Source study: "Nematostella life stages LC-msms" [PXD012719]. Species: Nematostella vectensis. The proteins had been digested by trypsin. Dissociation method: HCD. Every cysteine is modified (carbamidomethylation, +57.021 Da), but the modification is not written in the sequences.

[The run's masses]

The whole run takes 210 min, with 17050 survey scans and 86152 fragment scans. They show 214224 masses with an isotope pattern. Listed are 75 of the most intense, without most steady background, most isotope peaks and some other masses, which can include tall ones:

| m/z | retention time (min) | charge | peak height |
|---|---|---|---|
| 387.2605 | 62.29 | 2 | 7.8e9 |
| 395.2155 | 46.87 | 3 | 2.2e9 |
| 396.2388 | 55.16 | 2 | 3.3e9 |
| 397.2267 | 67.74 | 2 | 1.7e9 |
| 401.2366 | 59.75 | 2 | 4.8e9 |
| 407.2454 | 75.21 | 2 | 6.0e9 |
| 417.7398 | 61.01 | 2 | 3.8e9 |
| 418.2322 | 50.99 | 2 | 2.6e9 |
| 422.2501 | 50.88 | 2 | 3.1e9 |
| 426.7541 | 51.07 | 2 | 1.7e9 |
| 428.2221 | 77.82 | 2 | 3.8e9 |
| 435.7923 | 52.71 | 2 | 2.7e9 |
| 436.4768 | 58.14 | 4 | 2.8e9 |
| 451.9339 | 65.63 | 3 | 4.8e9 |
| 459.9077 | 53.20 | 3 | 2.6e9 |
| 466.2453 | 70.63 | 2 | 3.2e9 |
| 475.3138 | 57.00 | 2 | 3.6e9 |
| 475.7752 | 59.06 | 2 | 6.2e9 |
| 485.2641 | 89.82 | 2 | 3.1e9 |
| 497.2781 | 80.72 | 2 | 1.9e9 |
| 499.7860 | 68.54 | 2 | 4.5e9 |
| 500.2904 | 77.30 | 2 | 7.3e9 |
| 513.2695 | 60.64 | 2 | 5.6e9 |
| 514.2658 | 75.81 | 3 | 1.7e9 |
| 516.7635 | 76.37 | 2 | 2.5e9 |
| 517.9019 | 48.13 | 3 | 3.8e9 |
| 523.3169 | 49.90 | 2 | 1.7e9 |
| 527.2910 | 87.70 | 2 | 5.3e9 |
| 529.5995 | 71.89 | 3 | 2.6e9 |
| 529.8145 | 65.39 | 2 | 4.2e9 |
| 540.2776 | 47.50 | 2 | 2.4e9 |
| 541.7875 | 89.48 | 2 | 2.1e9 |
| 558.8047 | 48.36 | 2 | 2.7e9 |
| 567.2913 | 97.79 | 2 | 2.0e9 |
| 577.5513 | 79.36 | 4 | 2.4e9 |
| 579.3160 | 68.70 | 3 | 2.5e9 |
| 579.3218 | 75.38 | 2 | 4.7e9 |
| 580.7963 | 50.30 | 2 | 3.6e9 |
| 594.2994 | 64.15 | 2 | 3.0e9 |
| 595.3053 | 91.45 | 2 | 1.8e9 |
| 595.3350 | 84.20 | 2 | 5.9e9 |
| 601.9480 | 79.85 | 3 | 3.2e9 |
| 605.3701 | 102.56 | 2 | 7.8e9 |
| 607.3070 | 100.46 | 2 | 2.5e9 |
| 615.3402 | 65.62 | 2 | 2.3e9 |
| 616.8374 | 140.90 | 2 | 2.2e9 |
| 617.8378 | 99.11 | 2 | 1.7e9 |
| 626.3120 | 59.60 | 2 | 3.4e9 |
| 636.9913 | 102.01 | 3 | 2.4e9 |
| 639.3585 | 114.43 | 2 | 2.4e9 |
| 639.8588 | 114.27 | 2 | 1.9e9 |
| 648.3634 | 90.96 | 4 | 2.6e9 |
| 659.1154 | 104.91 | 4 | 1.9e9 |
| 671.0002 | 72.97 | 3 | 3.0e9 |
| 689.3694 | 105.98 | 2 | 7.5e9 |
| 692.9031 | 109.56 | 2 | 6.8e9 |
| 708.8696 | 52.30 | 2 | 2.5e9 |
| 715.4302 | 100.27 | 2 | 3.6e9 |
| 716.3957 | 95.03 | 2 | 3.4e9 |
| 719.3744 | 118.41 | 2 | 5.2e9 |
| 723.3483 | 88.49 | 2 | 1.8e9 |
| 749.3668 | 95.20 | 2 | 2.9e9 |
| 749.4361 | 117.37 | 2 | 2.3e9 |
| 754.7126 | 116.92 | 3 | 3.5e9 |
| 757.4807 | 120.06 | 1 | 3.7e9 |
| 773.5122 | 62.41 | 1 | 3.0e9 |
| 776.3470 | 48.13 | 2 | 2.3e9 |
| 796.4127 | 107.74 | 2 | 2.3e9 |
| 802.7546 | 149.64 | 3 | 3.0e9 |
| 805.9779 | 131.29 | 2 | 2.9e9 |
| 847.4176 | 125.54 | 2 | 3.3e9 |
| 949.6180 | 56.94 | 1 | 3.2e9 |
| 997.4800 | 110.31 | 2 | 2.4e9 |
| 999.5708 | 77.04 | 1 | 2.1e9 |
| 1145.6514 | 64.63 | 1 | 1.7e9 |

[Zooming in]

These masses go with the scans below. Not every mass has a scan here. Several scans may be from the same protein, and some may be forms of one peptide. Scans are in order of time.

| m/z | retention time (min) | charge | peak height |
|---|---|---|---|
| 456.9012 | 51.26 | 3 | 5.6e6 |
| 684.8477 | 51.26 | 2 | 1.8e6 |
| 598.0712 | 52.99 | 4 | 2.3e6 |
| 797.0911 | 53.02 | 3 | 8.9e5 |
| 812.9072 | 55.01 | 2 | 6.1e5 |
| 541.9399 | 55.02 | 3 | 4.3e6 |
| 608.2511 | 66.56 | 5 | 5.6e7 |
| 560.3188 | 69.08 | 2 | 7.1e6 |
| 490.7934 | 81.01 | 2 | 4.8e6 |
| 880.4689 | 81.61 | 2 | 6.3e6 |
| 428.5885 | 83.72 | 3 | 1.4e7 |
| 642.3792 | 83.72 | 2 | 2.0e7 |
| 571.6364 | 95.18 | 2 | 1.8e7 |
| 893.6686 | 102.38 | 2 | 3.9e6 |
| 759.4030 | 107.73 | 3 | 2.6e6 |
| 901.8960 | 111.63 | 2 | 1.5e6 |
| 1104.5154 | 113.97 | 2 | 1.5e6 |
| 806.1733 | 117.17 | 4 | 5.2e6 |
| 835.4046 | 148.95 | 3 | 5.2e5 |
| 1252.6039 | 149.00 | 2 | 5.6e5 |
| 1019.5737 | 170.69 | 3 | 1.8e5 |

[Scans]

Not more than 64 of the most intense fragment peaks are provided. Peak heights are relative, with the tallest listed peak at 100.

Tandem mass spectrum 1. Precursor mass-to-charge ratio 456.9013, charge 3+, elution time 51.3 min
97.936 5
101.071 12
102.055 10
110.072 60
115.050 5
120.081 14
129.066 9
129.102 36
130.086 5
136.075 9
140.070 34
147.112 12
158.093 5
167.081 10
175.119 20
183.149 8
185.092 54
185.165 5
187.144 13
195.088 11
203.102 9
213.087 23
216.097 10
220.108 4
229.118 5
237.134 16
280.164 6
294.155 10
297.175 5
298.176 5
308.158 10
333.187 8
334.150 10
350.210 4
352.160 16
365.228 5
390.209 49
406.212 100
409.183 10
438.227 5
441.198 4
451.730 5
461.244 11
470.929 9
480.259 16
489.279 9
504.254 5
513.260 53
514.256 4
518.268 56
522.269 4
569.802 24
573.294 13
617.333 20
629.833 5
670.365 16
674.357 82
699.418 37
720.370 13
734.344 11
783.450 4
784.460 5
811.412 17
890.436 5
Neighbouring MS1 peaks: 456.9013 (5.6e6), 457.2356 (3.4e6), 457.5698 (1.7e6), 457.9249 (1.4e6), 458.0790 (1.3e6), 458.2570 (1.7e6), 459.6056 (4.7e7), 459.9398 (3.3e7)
Annotation: y1 +R (175.119) | y3 +GT (333.187) | y4 +G (390.209) | y5 +A (461.244) | y6 +G (518.268) | y7 +V (617.333) | y8 +G (674.357) | y9 +H (811.412) | y9^2 (406.212) | y11^2 +DV (513.260) | y12^2 +I (569.802) | y1-17 (158.093) | y11-18^2 (504.254) | b2-18 (213.087) | b4-18 (441.198) | b7-18 (734.344) | b9-18 (890.436) | a1 (102.055) | a2 (203.102) | internal-GA-28 (101.071) | internal-GG (115.050) | internal-GA (129.066) | internal-HG (195.088) | internal-GGT (216.097) | internal-ID (229.118) | internal-VH (237.134) | internal-VHG (294.155) | internal-DVH (352.160) | internal-DVHG (409.183) | imm. H (110.072)
Rank 1: ETIDVHGVGAGGTR (0.99)
From: 5-aminolevulinate synthase (NEMVEDRAFT_v1g90289, A7RQQ4)

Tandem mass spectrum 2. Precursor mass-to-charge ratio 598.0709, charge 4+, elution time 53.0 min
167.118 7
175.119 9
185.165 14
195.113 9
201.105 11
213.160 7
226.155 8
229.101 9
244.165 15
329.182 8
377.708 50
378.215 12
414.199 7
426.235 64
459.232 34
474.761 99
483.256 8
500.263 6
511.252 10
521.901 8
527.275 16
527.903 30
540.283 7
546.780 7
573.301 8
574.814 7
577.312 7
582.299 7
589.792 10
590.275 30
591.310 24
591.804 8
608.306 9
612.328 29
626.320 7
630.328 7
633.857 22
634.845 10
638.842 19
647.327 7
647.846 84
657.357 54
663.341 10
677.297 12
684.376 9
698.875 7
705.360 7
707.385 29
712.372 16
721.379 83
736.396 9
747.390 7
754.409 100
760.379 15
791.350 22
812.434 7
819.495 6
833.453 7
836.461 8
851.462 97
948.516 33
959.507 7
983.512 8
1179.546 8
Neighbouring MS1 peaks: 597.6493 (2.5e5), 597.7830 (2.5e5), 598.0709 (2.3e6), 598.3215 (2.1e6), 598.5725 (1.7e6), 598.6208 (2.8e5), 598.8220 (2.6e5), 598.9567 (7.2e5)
Annotation: y2 +PK (244.165) | y7 (657.357) | y7^2 (329.182) | y8 +P (754.409) | y8^2 (377.708) | y9 +P (851.462) | y9^2 (426.235) | y10 +P (948.516) | y10^2 (474.761) | b4 (459.232) | b6 +PK (684.376) | b11^2 (527.275) | b13^2 +IG (612.328) | b14^2 +A (647.846) | b15^2 +F (721.379) | y2-18 (226.155) | y8-18 (736.396) | y9-18 (833.453) | b12-18^2 (574.814) | b14-18^2 (638.842) | internal-PP-28 (167.118) | internal-PP (195.113) | internal-PGSTA (414.199) | internal-PAGGSI (483.256) | internal-PPGSTA (511.252)
Rank 1: STNRPKPAGGSIGAFPPPPGSTAPK (0.90)
From: NECAP PHear domain-containing protein (NEMVEDRAFT_v1g171064, A7SIZ0)

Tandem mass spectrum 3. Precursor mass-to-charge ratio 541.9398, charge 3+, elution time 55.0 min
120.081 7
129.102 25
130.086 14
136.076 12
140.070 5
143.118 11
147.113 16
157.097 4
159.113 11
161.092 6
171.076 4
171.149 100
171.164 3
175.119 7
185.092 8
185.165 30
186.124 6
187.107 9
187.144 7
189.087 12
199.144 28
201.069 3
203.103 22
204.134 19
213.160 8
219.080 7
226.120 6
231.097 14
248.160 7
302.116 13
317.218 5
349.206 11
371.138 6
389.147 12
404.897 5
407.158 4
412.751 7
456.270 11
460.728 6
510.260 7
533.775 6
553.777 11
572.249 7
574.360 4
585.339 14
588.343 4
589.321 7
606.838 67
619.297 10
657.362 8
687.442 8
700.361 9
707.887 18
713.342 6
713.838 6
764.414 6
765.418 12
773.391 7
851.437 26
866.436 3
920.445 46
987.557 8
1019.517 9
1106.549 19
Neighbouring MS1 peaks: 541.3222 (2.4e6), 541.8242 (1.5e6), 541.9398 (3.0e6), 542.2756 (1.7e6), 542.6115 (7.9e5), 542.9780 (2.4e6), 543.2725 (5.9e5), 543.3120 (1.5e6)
Annotation: y1 +K (147.113) | y2 +T (248.160) | y3 +T (349.206) | y5 +HV (585.339) | y6 +D (700.361) | y8 +GY (920.445) | y8^2 (460.728) | y9 +V (1019.517) | y9^2 (510.260) | y10 +S (1106.549) | y10^2 (553.777) | y11^2 +M (619.297) | y13^2 +ST (713.342) | b2 +VV (199.144) | y1-18 (129.102) | y1-17 (130.086) | a2 (171.149) | internal-STMS (407.158) | imm. Y (136.076) | y13^2 isotope (713.838)
Rank 1: VVSTMSVGYDHVTTK (0.99)
From: Glyoxylate reductase/hydroxypyruvate reductase (NEMVEDRAFT_v1g159915, A7RL06)

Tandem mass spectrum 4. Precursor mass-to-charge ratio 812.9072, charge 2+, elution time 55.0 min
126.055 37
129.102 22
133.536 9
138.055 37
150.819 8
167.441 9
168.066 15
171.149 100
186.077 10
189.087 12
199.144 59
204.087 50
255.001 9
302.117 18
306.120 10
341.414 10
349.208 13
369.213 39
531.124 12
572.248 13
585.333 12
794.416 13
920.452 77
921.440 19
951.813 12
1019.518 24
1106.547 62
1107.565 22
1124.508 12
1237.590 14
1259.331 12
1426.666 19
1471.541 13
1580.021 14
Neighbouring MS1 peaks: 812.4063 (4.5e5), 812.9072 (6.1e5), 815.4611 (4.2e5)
Annotation: y3 +TTK (349.208) | y5 +HV (585.333) | y8 +GYD (920.452) | y9 +V (1019.518) | y10 +S (1106.547) | y11 +M (1237.590) | b2 +VV (199.144) | y1-18 (129.102) | b4-18 (369.213) | a2 (171.149) | internal-ST (189.087)
Rank 1: VVSTMSVGYDHVTTK via the M+1 peak (0.99)
From: Glyoxylate reductase/hydroxypyruvate reductase (NEMVEDRAFT_v1g159915, A7RL06)

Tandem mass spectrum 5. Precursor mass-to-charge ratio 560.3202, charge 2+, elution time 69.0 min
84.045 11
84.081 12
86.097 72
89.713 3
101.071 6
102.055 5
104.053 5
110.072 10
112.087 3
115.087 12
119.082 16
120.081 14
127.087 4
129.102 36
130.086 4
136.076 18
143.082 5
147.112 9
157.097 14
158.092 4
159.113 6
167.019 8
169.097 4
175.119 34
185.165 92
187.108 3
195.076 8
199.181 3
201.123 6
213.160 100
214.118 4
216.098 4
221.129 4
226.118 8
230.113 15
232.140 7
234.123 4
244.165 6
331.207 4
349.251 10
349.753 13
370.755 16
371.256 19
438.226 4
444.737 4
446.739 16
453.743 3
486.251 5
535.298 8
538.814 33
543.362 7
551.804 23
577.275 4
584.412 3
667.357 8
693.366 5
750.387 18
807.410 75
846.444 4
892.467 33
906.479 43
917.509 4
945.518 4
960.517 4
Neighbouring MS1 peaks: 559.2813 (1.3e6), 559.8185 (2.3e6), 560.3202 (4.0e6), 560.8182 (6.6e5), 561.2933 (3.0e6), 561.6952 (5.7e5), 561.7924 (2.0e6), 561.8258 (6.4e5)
Annotation: y1 +R (175.119) | y2 +G (232.140) | y3 +V (331.207) | y5 +GF (535.298) | y7 +GT (693.366) | y8 +G (750.387) | y9 +G (807.410) | y10 +V (906.479) | y10^2 (453.743) | b2 +VL (213.160) | y1-17 (158.092) | y10-18^2 (444.737) | a2 (185.165) | internal-VG-28 (129.102) | internal-VG (157.097) | internal-VGG (214.118) | internal-GGT (216.098) | imm. L/I (86.097) | imm. R-17 (112.087) | imm. F (120.081)
Rank 1: VLVGGGTGFVGR via the M+1 peak (0.99)
From: Epimerase family protein SDR39U1 (NEMVEDRAFT_v1g161857, A7RRE4)

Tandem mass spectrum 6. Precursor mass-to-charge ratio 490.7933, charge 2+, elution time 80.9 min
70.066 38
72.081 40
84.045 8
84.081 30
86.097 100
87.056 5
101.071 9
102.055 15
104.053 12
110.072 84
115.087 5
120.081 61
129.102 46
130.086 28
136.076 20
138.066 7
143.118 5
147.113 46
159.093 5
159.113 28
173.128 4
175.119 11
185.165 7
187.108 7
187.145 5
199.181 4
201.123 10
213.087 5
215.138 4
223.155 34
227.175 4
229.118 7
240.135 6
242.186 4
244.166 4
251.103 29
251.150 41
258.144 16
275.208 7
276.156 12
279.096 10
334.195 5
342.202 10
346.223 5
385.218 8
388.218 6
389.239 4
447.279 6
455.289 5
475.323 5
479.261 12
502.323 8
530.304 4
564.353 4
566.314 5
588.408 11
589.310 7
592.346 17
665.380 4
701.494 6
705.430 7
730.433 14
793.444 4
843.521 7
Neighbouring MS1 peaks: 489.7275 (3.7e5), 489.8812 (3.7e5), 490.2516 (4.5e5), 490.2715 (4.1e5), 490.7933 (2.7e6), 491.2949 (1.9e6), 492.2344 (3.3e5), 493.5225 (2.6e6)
Annotation: y1 +K (147.113) | y2 +E (276.156) | y3 +L (389.239) | y4 +L (502.323) | y6 +LD (730.433) | y7 +L (843.521) | b2 +HL (251.150) | b4 +LD (479.261) | b4^2 (240.135) | b5 +L (592.346) | b6 +L (705.430) | y1-18 (129.102) | y1-17 (130.086) | y2-18 (258.144) | b3-18 (346.223) | a2 (223.155) | a5 (564.353) | internal-LL-28 (199.181) | internal-LD-28 (201.123) | internal-LL (227.175) | internal-LD (229.118) | internal-LLD (342.202) | internal-LLDL (455.289) | imm. E-18 (84.045) | imm. K-17 (84.081) | imm. L/I (86.097) | imm. E (102.055) | imm. H (110.072)
Rank 1: HLLDLLEK (0.99)
From: Gamma-tubulin complex component (NEMVEDRAFT_v1g90458, A7RR43)

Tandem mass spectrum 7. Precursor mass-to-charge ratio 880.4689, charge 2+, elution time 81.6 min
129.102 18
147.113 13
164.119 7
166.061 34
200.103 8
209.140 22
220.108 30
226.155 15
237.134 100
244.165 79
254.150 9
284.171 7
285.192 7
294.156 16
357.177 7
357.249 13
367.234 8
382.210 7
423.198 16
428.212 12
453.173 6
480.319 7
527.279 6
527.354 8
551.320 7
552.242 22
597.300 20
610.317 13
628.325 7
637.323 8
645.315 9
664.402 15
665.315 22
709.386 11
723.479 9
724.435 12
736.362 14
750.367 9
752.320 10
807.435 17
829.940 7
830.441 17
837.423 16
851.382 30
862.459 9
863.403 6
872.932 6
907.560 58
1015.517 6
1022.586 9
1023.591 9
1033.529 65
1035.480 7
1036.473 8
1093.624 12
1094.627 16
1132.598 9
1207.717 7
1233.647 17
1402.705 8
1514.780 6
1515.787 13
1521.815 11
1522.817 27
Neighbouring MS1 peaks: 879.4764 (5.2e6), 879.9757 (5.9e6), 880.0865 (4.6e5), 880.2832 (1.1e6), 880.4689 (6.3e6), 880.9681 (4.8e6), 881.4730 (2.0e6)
Annotation: y1 +K (147.113) | y2 +H (284.171) | y5 +PTD (597.300) | y7 +PL (807.435) | y9 +PE (1033.529) | y10 +V (1132.598) | y11 +T (1233.647) | b3 +AAG (200.103) | b5 +LD (428.212) | b6 +V (527.279) | b7 +T (628.325) | y1-18 (129.102) | y9-18 (1015.517) | b7-18 (610.317) | b8-18 (709.386) | internal-AGLD (357.177)
Rank 1: AAGLDVTVPEPLPTDHK (0.99)
From: Glyoxylate reductase/hydroxypyruvate reductase (NEMVEDRAFT_v1g159915, A7RL06)

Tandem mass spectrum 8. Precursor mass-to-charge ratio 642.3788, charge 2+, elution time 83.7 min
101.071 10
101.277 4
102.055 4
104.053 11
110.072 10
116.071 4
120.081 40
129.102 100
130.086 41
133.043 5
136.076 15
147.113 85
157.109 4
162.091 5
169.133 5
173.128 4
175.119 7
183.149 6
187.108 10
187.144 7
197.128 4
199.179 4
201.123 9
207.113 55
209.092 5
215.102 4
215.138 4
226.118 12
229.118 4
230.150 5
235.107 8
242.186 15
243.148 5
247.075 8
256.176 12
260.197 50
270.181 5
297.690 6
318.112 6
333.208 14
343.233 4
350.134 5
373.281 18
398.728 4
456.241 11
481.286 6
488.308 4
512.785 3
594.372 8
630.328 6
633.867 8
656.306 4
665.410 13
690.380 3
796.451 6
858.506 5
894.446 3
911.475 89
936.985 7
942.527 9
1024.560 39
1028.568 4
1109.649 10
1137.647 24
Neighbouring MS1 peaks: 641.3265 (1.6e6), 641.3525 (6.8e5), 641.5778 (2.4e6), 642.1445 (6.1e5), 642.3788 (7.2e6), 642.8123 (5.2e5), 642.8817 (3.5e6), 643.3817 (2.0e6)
Annotation: y1 +K (147.113) | y2 +L (260.197) | y3 +I (373.281) | y4 +D (488.308) | y6 +AM (690.380) | b2 +RV (256.176) | b4 +PQ (481.286) | b5 +L (594.372) | b5^2 (297.690) | b6 +A (665.410) | b6^2 (333.208) | b7 +M (796.451) | b7^2 (398.728) | b8 +D (911.475) | b8^2 (456.241) | b9 +I (1024.560) | b9^2 (512.785) | b10 +L (1137.647) | y1-18 (129.102) | y1-17 (130.086) | y2-18 (242.186) | b8-17 (894.446) | a10 (1109.649) | prec-17^2 (633.867) | internal-VP-28 (169.133) | internal-VP (197.128) | internal-DI-28 (201.123) | internal-PQ (226.118) | internal-DI (229.118) | internal-MD (247.075) | internal-AMD (318.112) | internal-PQLAMD (656.306) | imm. Q (101.071) | imm. M (104.053)
Rank 1: RVPQLAMDILK (0.99)
From: Glyoxylate reductase/hydroxypyruvate reductase (NEMVEDRAFT_v1g159915, A7RL06)

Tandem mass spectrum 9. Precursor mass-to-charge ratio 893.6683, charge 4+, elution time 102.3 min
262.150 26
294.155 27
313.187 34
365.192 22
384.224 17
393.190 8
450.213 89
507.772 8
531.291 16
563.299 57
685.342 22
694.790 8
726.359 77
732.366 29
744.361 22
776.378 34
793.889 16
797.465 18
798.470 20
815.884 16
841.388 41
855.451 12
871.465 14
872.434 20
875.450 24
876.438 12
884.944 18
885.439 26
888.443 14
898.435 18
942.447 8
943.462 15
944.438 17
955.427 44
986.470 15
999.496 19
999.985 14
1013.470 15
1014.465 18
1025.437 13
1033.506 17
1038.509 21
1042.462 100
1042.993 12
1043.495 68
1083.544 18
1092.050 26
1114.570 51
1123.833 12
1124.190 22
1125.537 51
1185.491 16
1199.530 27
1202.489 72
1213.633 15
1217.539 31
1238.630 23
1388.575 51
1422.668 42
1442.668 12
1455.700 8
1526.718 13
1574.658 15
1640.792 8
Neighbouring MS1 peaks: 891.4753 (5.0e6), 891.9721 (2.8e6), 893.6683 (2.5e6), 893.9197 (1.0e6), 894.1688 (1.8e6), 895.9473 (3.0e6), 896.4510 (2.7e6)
Annotation: y2 +SR (262.150) | y3 +M (393.190) | y4 +G (450.213) | y5 +L (563.299) | y6 +Y (726.359) | y7 +D (841.388) | y8 +N (955.427) | y9 +S (1042.462) | y10 +C (1202.489) | y11 +W (1388.575) | y11^2 (694.790) | y13 +SV (1574.658) | y27^3 (1014.465) | b10^3 (365.192) | b17^2 (885.439) | b19^2 +DI (999.496) | y9-17 (1025.437) | b17-18^2 (876.438) | b21-18^2 (1083.544)
Rank 1: LAKAFPHAQEFSGAAN(deam)KDISVWCSNDYLGMSR (0.35); or LAKAFPHAQEFSGAANKDISVWCSNDYLGMSR via the M+1 peak (0.25); or LAKAFPHAQ(deam)EFSGAANKDISVWCSNDYLGMSR (0.20); or something else (0.20)
From: 5-aminolevulinate synthase (NEMVEDRAFT_v1g90289, A7RQQ4), if the peptide is right

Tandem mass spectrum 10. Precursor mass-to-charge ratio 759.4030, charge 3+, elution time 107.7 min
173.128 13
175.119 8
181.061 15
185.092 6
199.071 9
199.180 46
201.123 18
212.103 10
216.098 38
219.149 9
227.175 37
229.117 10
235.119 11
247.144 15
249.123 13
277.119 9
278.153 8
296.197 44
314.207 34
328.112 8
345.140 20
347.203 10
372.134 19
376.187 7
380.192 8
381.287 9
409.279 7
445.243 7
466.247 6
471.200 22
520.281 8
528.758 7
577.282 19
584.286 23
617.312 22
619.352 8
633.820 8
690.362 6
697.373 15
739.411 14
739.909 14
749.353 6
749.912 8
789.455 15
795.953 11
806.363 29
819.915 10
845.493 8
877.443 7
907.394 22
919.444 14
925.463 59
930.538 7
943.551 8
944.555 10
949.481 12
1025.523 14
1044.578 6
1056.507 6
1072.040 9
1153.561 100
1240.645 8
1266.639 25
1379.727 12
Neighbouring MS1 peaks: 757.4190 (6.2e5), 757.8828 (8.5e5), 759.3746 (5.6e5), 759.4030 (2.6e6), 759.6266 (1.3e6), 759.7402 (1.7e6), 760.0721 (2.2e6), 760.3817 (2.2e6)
Annotation: y1 +R (175.119) | y3 +AT (347.203) | y8 (806.363) | y9 +I (919.444) | y10 +H (1056.507) | y10^2 (528.758) | y11 +P (1153.561) | y11^2 (577.282) | y12 +L (1266.639) | y12^2 (633.820) | y13 +I (1379.727) | y13^2 (690.362) | y15^2 +CV (819.915) | y17^2 +PN (925.463) | y19^2 +SL (1025.523) | b2 +LL (227.175) | b3 +S (314.207) | b3-18 (296.197) | b4-18 (409.279) | a2 (199.180) | internal-LS-28 (173.128) | internal-LS (201.123) | internal-PN (212.103) | internal-GSA (216.098) | internal-PH (235.119) | internal-GSAE (345.140) | internal-PNC (372.134) | internal-PNCV (471.200) | internal-PNCVI (584.286) | internal-PNCVIL (697.373)
Rank 1: LLSLPNCVILPHIGSAEDATR (0.90)
From: Glyoxylate reductase/hydroxypyruvate reductase (NEMVEDRAFT_v1g159915, A7RL06)

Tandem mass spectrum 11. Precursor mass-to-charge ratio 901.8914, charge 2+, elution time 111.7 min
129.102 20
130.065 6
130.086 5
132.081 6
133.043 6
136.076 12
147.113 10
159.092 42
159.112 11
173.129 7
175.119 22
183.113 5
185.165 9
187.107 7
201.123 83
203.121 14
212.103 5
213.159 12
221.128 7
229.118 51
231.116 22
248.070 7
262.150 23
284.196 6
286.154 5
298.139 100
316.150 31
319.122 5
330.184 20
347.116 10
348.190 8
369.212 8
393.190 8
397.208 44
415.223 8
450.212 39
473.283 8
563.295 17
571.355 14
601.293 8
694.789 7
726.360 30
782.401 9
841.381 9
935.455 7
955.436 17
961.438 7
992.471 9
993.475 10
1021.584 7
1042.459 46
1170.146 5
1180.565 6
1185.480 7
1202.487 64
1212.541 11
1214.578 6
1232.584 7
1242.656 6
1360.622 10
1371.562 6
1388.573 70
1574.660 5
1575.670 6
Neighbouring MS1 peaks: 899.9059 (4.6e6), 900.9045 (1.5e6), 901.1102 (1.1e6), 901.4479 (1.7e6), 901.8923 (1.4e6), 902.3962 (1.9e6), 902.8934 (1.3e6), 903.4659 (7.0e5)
Annotation: y1 +R (175.119) | y2 +S (262.150) | y3 +M (393.190) | y4 +G (450.212) | y5 +L (563.295) | y6 +Y (726.360) | y7 +D (841.381) | y8 +N (955.436) | y9 +S (1042.459) | y10 +C (1202.487) | y11 +W (1388.573) | y11^2 (694.789) | y13 +SV (1574.660) | b2 +DI (229.118) | b3 +S (316.150) | b4 +V (415.223) | b5 +W (601.293) | b3-18 (298.139) | b4-18 (397.208) | a2 (201.123) | internal-SV-28 (159.112) | internal-SV (187.107) | internal-CS (248.070) | internal-VW (286.154) | internal-WC-28 (319.122) | internal-WC (347.116) | imm. C(cam) (133.043) | imm. Y (136.076) | imm. W (159.092) | y13 isotope (1575.670)
Rank 1: DISVWCSNDYLGMSR (0.99)
From: 5-aminolevulinate synthase (NEMVEDRAFT_v1g90289, A7RQQ4)

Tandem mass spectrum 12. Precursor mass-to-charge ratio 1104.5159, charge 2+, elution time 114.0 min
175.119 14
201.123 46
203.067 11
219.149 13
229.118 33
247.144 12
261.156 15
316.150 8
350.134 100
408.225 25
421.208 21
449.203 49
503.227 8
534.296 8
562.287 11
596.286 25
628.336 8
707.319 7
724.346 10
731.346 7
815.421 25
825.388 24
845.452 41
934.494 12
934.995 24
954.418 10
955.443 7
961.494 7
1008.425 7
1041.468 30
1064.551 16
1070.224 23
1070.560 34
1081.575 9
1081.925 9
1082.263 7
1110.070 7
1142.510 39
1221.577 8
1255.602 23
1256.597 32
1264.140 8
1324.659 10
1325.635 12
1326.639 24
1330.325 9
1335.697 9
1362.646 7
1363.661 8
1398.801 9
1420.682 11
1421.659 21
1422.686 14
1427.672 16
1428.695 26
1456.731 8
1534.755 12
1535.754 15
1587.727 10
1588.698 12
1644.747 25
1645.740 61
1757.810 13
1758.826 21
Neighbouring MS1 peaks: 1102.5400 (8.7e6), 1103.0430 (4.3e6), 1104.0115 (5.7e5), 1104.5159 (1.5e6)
Annotation: y2 +NK (261.156) | y3 +F (408.225) | y5 +GM (596.286) | y6 +Q (724.346) | y7 +T (825.388) | y9 +SE (1041.468) | y10 +T (1142.510) | y11 +L (1255.602) | y12 +A (1326.639) | y13 +T (1427.672) | y14 +C (1587.727) | y15 +G (1644.747) | y16 +L (1757.810) | b2 +SD (203.067) | b3 +F (350.134) | b4 +V (449.203) | b5 +L (562.287) | y6-17 (707.319) | a4 (421.208) | a5 (534.296) | y11 isotope (1256.597) | y15 isotope (1645.740) | y16 isotope (1758.826)
Rank 1: SDFVLGCTALTSETQGMFNK via the M+2 peak (0.99)
From: Glyoxylate reductase/hydroxypyruvate reductase (NEMVEDRAFT_v1g159915, A7RL06)

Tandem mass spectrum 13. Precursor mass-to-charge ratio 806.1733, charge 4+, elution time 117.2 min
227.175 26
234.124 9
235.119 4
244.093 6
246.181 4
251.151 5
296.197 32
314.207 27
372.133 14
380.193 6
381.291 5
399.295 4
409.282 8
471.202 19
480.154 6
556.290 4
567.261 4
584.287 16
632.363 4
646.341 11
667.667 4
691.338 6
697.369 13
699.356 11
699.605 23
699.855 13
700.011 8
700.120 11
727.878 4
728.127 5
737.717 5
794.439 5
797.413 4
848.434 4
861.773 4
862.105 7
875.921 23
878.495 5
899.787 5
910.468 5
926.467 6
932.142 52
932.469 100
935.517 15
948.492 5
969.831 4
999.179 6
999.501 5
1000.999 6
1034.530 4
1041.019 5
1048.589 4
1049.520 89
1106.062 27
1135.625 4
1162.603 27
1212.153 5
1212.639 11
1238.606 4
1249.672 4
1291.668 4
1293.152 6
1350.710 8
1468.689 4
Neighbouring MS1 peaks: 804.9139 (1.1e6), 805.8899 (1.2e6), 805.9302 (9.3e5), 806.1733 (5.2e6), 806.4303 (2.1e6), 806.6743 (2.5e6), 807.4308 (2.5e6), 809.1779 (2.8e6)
Annotation: y12 (1291.668) | y12^2 (646.341) | y17^2 (875.921) | y17^3 (584.287) | y18^2 +I (932.469) | y19^2 +H (1000.999) | y19^3 (667.667) | y20^2 +P (1049.520) | y20^3 (700.011) | y21^2 +L (1106.062) | y21^3 (737.717) | y22^2 +I (1162.603) | y23^2 +V (1212.153) | y24^3 +C (861.773) | y25^3 +N (899.787) | y26^3 +P (932.142) | y27^3 +L (969.831) | b2 +LL (227.175) | b3 +S (314.207) | y20-17^2 (1041.019) | b3-18 (296.197) | b4-18 (409.282) | internal-PH (235.119) | internal-HI (251.151) | internal-PNC (372.133) | internal-PNCV (471.202) | internal-PNCVIL (697.369) | y24^3 isotope (862.105)
Rank 1: LLSLPNCVILPHIGSAEDATRTEMATLAAR via the M+1 peak (0.50); or LLSLPN(deam)CVILPHIGSAEDATRTEMATLAAR (0.40); or something else (0.10)
A deamidated peptide is hard to tell from a heavier isotope of the unmodified one.
From: Glyoxylate reductase/hydroxypyruvate reductase (NEMVEDRAFT_v1g159915, A7RL06)

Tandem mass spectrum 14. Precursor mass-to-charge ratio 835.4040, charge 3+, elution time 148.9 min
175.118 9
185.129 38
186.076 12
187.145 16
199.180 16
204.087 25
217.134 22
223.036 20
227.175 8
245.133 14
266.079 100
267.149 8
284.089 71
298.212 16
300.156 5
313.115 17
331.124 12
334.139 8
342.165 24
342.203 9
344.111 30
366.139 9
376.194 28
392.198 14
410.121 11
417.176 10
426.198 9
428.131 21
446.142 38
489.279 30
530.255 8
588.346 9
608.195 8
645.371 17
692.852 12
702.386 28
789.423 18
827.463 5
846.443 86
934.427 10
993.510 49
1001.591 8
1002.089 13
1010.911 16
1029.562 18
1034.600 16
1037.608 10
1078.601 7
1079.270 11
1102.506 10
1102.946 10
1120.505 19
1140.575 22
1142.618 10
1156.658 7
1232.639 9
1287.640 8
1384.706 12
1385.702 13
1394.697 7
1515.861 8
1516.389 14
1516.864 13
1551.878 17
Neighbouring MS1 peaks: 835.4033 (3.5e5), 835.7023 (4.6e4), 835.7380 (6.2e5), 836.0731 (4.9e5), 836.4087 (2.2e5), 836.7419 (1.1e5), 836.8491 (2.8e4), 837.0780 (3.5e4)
Annotation: y1 +R (175.118) | y4 +GSG (376.194) | y5 +I (489.279) | y6 +V (588.346) | y7 +G (645.371) | y8 +G (702.386) | y9 +S (789.423) | y10 +G (846.443) | y11 +F (993.510) | y12 +F (1140.575) | y13 +F (1287.640) | y14 +P (1384.706) | y14^2 (692.852) | b4 (331.124) | b9 (934.427) | b10 +W (1120.505) | b4-18 (313.115) | b5-18 (426.198) | b10-18 (1102.506) | internal-PFF (392.198) | y14 isotope (1385.702)
Rank 1: DGGTIQQAYWPFFFGSGGVIGSGR (0.99)
From: Epimerase family protein SDR39U1 (NEMVEDRAFT_v1g161857, A7RRE4)

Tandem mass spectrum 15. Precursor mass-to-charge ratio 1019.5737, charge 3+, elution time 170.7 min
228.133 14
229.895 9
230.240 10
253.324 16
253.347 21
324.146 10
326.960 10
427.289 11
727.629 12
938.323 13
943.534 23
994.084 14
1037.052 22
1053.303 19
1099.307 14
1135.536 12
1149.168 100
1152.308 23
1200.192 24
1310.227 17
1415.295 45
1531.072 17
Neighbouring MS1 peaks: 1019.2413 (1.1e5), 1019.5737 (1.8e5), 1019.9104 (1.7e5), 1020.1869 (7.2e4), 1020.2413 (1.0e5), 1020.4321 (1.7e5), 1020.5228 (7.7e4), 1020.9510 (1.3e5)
Annotation: no assignments
Rank 1: unknown

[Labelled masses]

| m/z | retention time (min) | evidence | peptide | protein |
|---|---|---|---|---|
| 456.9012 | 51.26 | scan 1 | ETIDVHGVGAGGTR | 5-aminolevulinate synthase (A7RQQ4) |
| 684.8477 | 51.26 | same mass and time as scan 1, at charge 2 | ETIDVHGVGAGGTR | 5-aminolevulinate synthase (A7RQQ4) |
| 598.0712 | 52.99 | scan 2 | STNRPKPAGGSIGAFPPPPGSTAPK | NECAP PHear domain-containing protein (A7SIZ0) |
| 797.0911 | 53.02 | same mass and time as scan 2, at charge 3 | STNRPKPAGGSIGAFPPPPGSTAPK | NECAP PHear domain-containing protein (A7SIZ0) |
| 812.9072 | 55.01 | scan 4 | VVSTMSVGYDHVTTK via the M+1 peak | Glyoxylate reductase/hydroxypyruvate reductase (A7RL06) |
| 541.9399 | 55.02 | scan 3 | VVSTMSVGYDHVTTK | Glyoxylate reductase/hydroxypyruvate reductase (A7RL06) |
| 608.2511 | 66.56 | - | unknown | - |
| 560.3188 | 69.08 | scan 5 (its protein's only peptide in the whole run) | VLVGGGTGFVGR via the M+1 peak | Epimerase family protein SDR39U1 (A7RRE4) (rests on one peptide) |
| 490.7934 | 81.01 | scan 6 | HLLDLLEK | Gamma-tubulin complex component (A7RR43) |
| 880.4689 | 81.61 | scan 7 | AAGLDVTVPEPLPTDHK | Glyoxylate reductase/hydroxypyruvate reductase (A7RL06) |
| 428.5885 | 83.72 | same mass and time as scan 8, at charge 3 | RVPQLAMDILK | Glyoxylate reductase/hydroxypyruvate reductase (A7RL06) |
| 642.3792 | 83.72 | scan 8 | RVPQLAMDILK | Glyoxylate reductase/hydroxypyruvate reductase (A7RL06) |
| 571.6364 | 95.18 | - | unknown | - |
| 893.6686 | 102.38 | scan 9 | LAKAFPHAQEFSGAAN(deam)KDISVWCSNDYLGMSR (only a guess) | 5-aminolevulinate synthase (A7RQQ4), if the peptide is right |
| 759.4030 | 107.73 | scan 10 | LLSLPNCVILPHIGSAEDATR | Glyoxylate reductase/hydroxypyruvate reductase (A7RL06) |
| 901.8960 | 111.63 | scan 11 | DISVWCSNDYLGMSR | 5-aminolevulinate synthase (A7RQQ4) |
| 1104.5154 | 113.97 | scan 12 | SDFVLGCTALTSETQGMFNK via the M+2 peak | Glyoxylate reductase/hydroxypyruvate reductase (A7RL06) |
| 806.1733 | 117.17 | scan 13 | LLSLPNCVILPHIGSAEDATRTEMATLAAR via the M+1 peak (uncertain) | Glyoxylate reductase/hydroxypyruvate reductase (A7RL06) |
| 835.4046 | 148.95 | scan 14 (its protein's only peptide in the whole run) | DGGTIQQAYWPFFFGSGGVIGSGR | Epimerase family protein SDR39U1 (A7RRE4) (rests on one peptide) |
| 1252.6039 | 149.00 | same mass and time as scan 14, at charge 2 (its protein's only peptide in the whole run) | DGGTIQQAYWPFFFGSGGVIGSGR | Epimerase family protein SDR39U1 (A7RRE4) (rests on one peptide) |
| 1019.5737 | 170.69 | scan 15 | unknown | - |

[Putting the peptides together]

- Scans 1 and 11: 2 peptides of 5-aminolevulinate synthase (NEMVEDRAFT_v1g90289, A7RQQ4). These scans cover residues 141-155 and 165-178 of its 530 residues. Scan 9 may belong here too.
- Scans 3, 4, 7, 8, 10, 12 and 13: 6 peptides of Glyoxylate reductase/hydroxypyruvate reductase (NEMVEDRAFT_v1g159915, A7RL06). These scans cover residues 30-40, 93-107, 225-244 and 281-327 of its 344 residues.
- Scans 5 and 14: 2 peptides of Epimerase family protein SDR39U1 (NEMVEDRAFT_v1g161857, A7RRE4). These scans cover residues 36-47 and 198-221 of its 327 residues.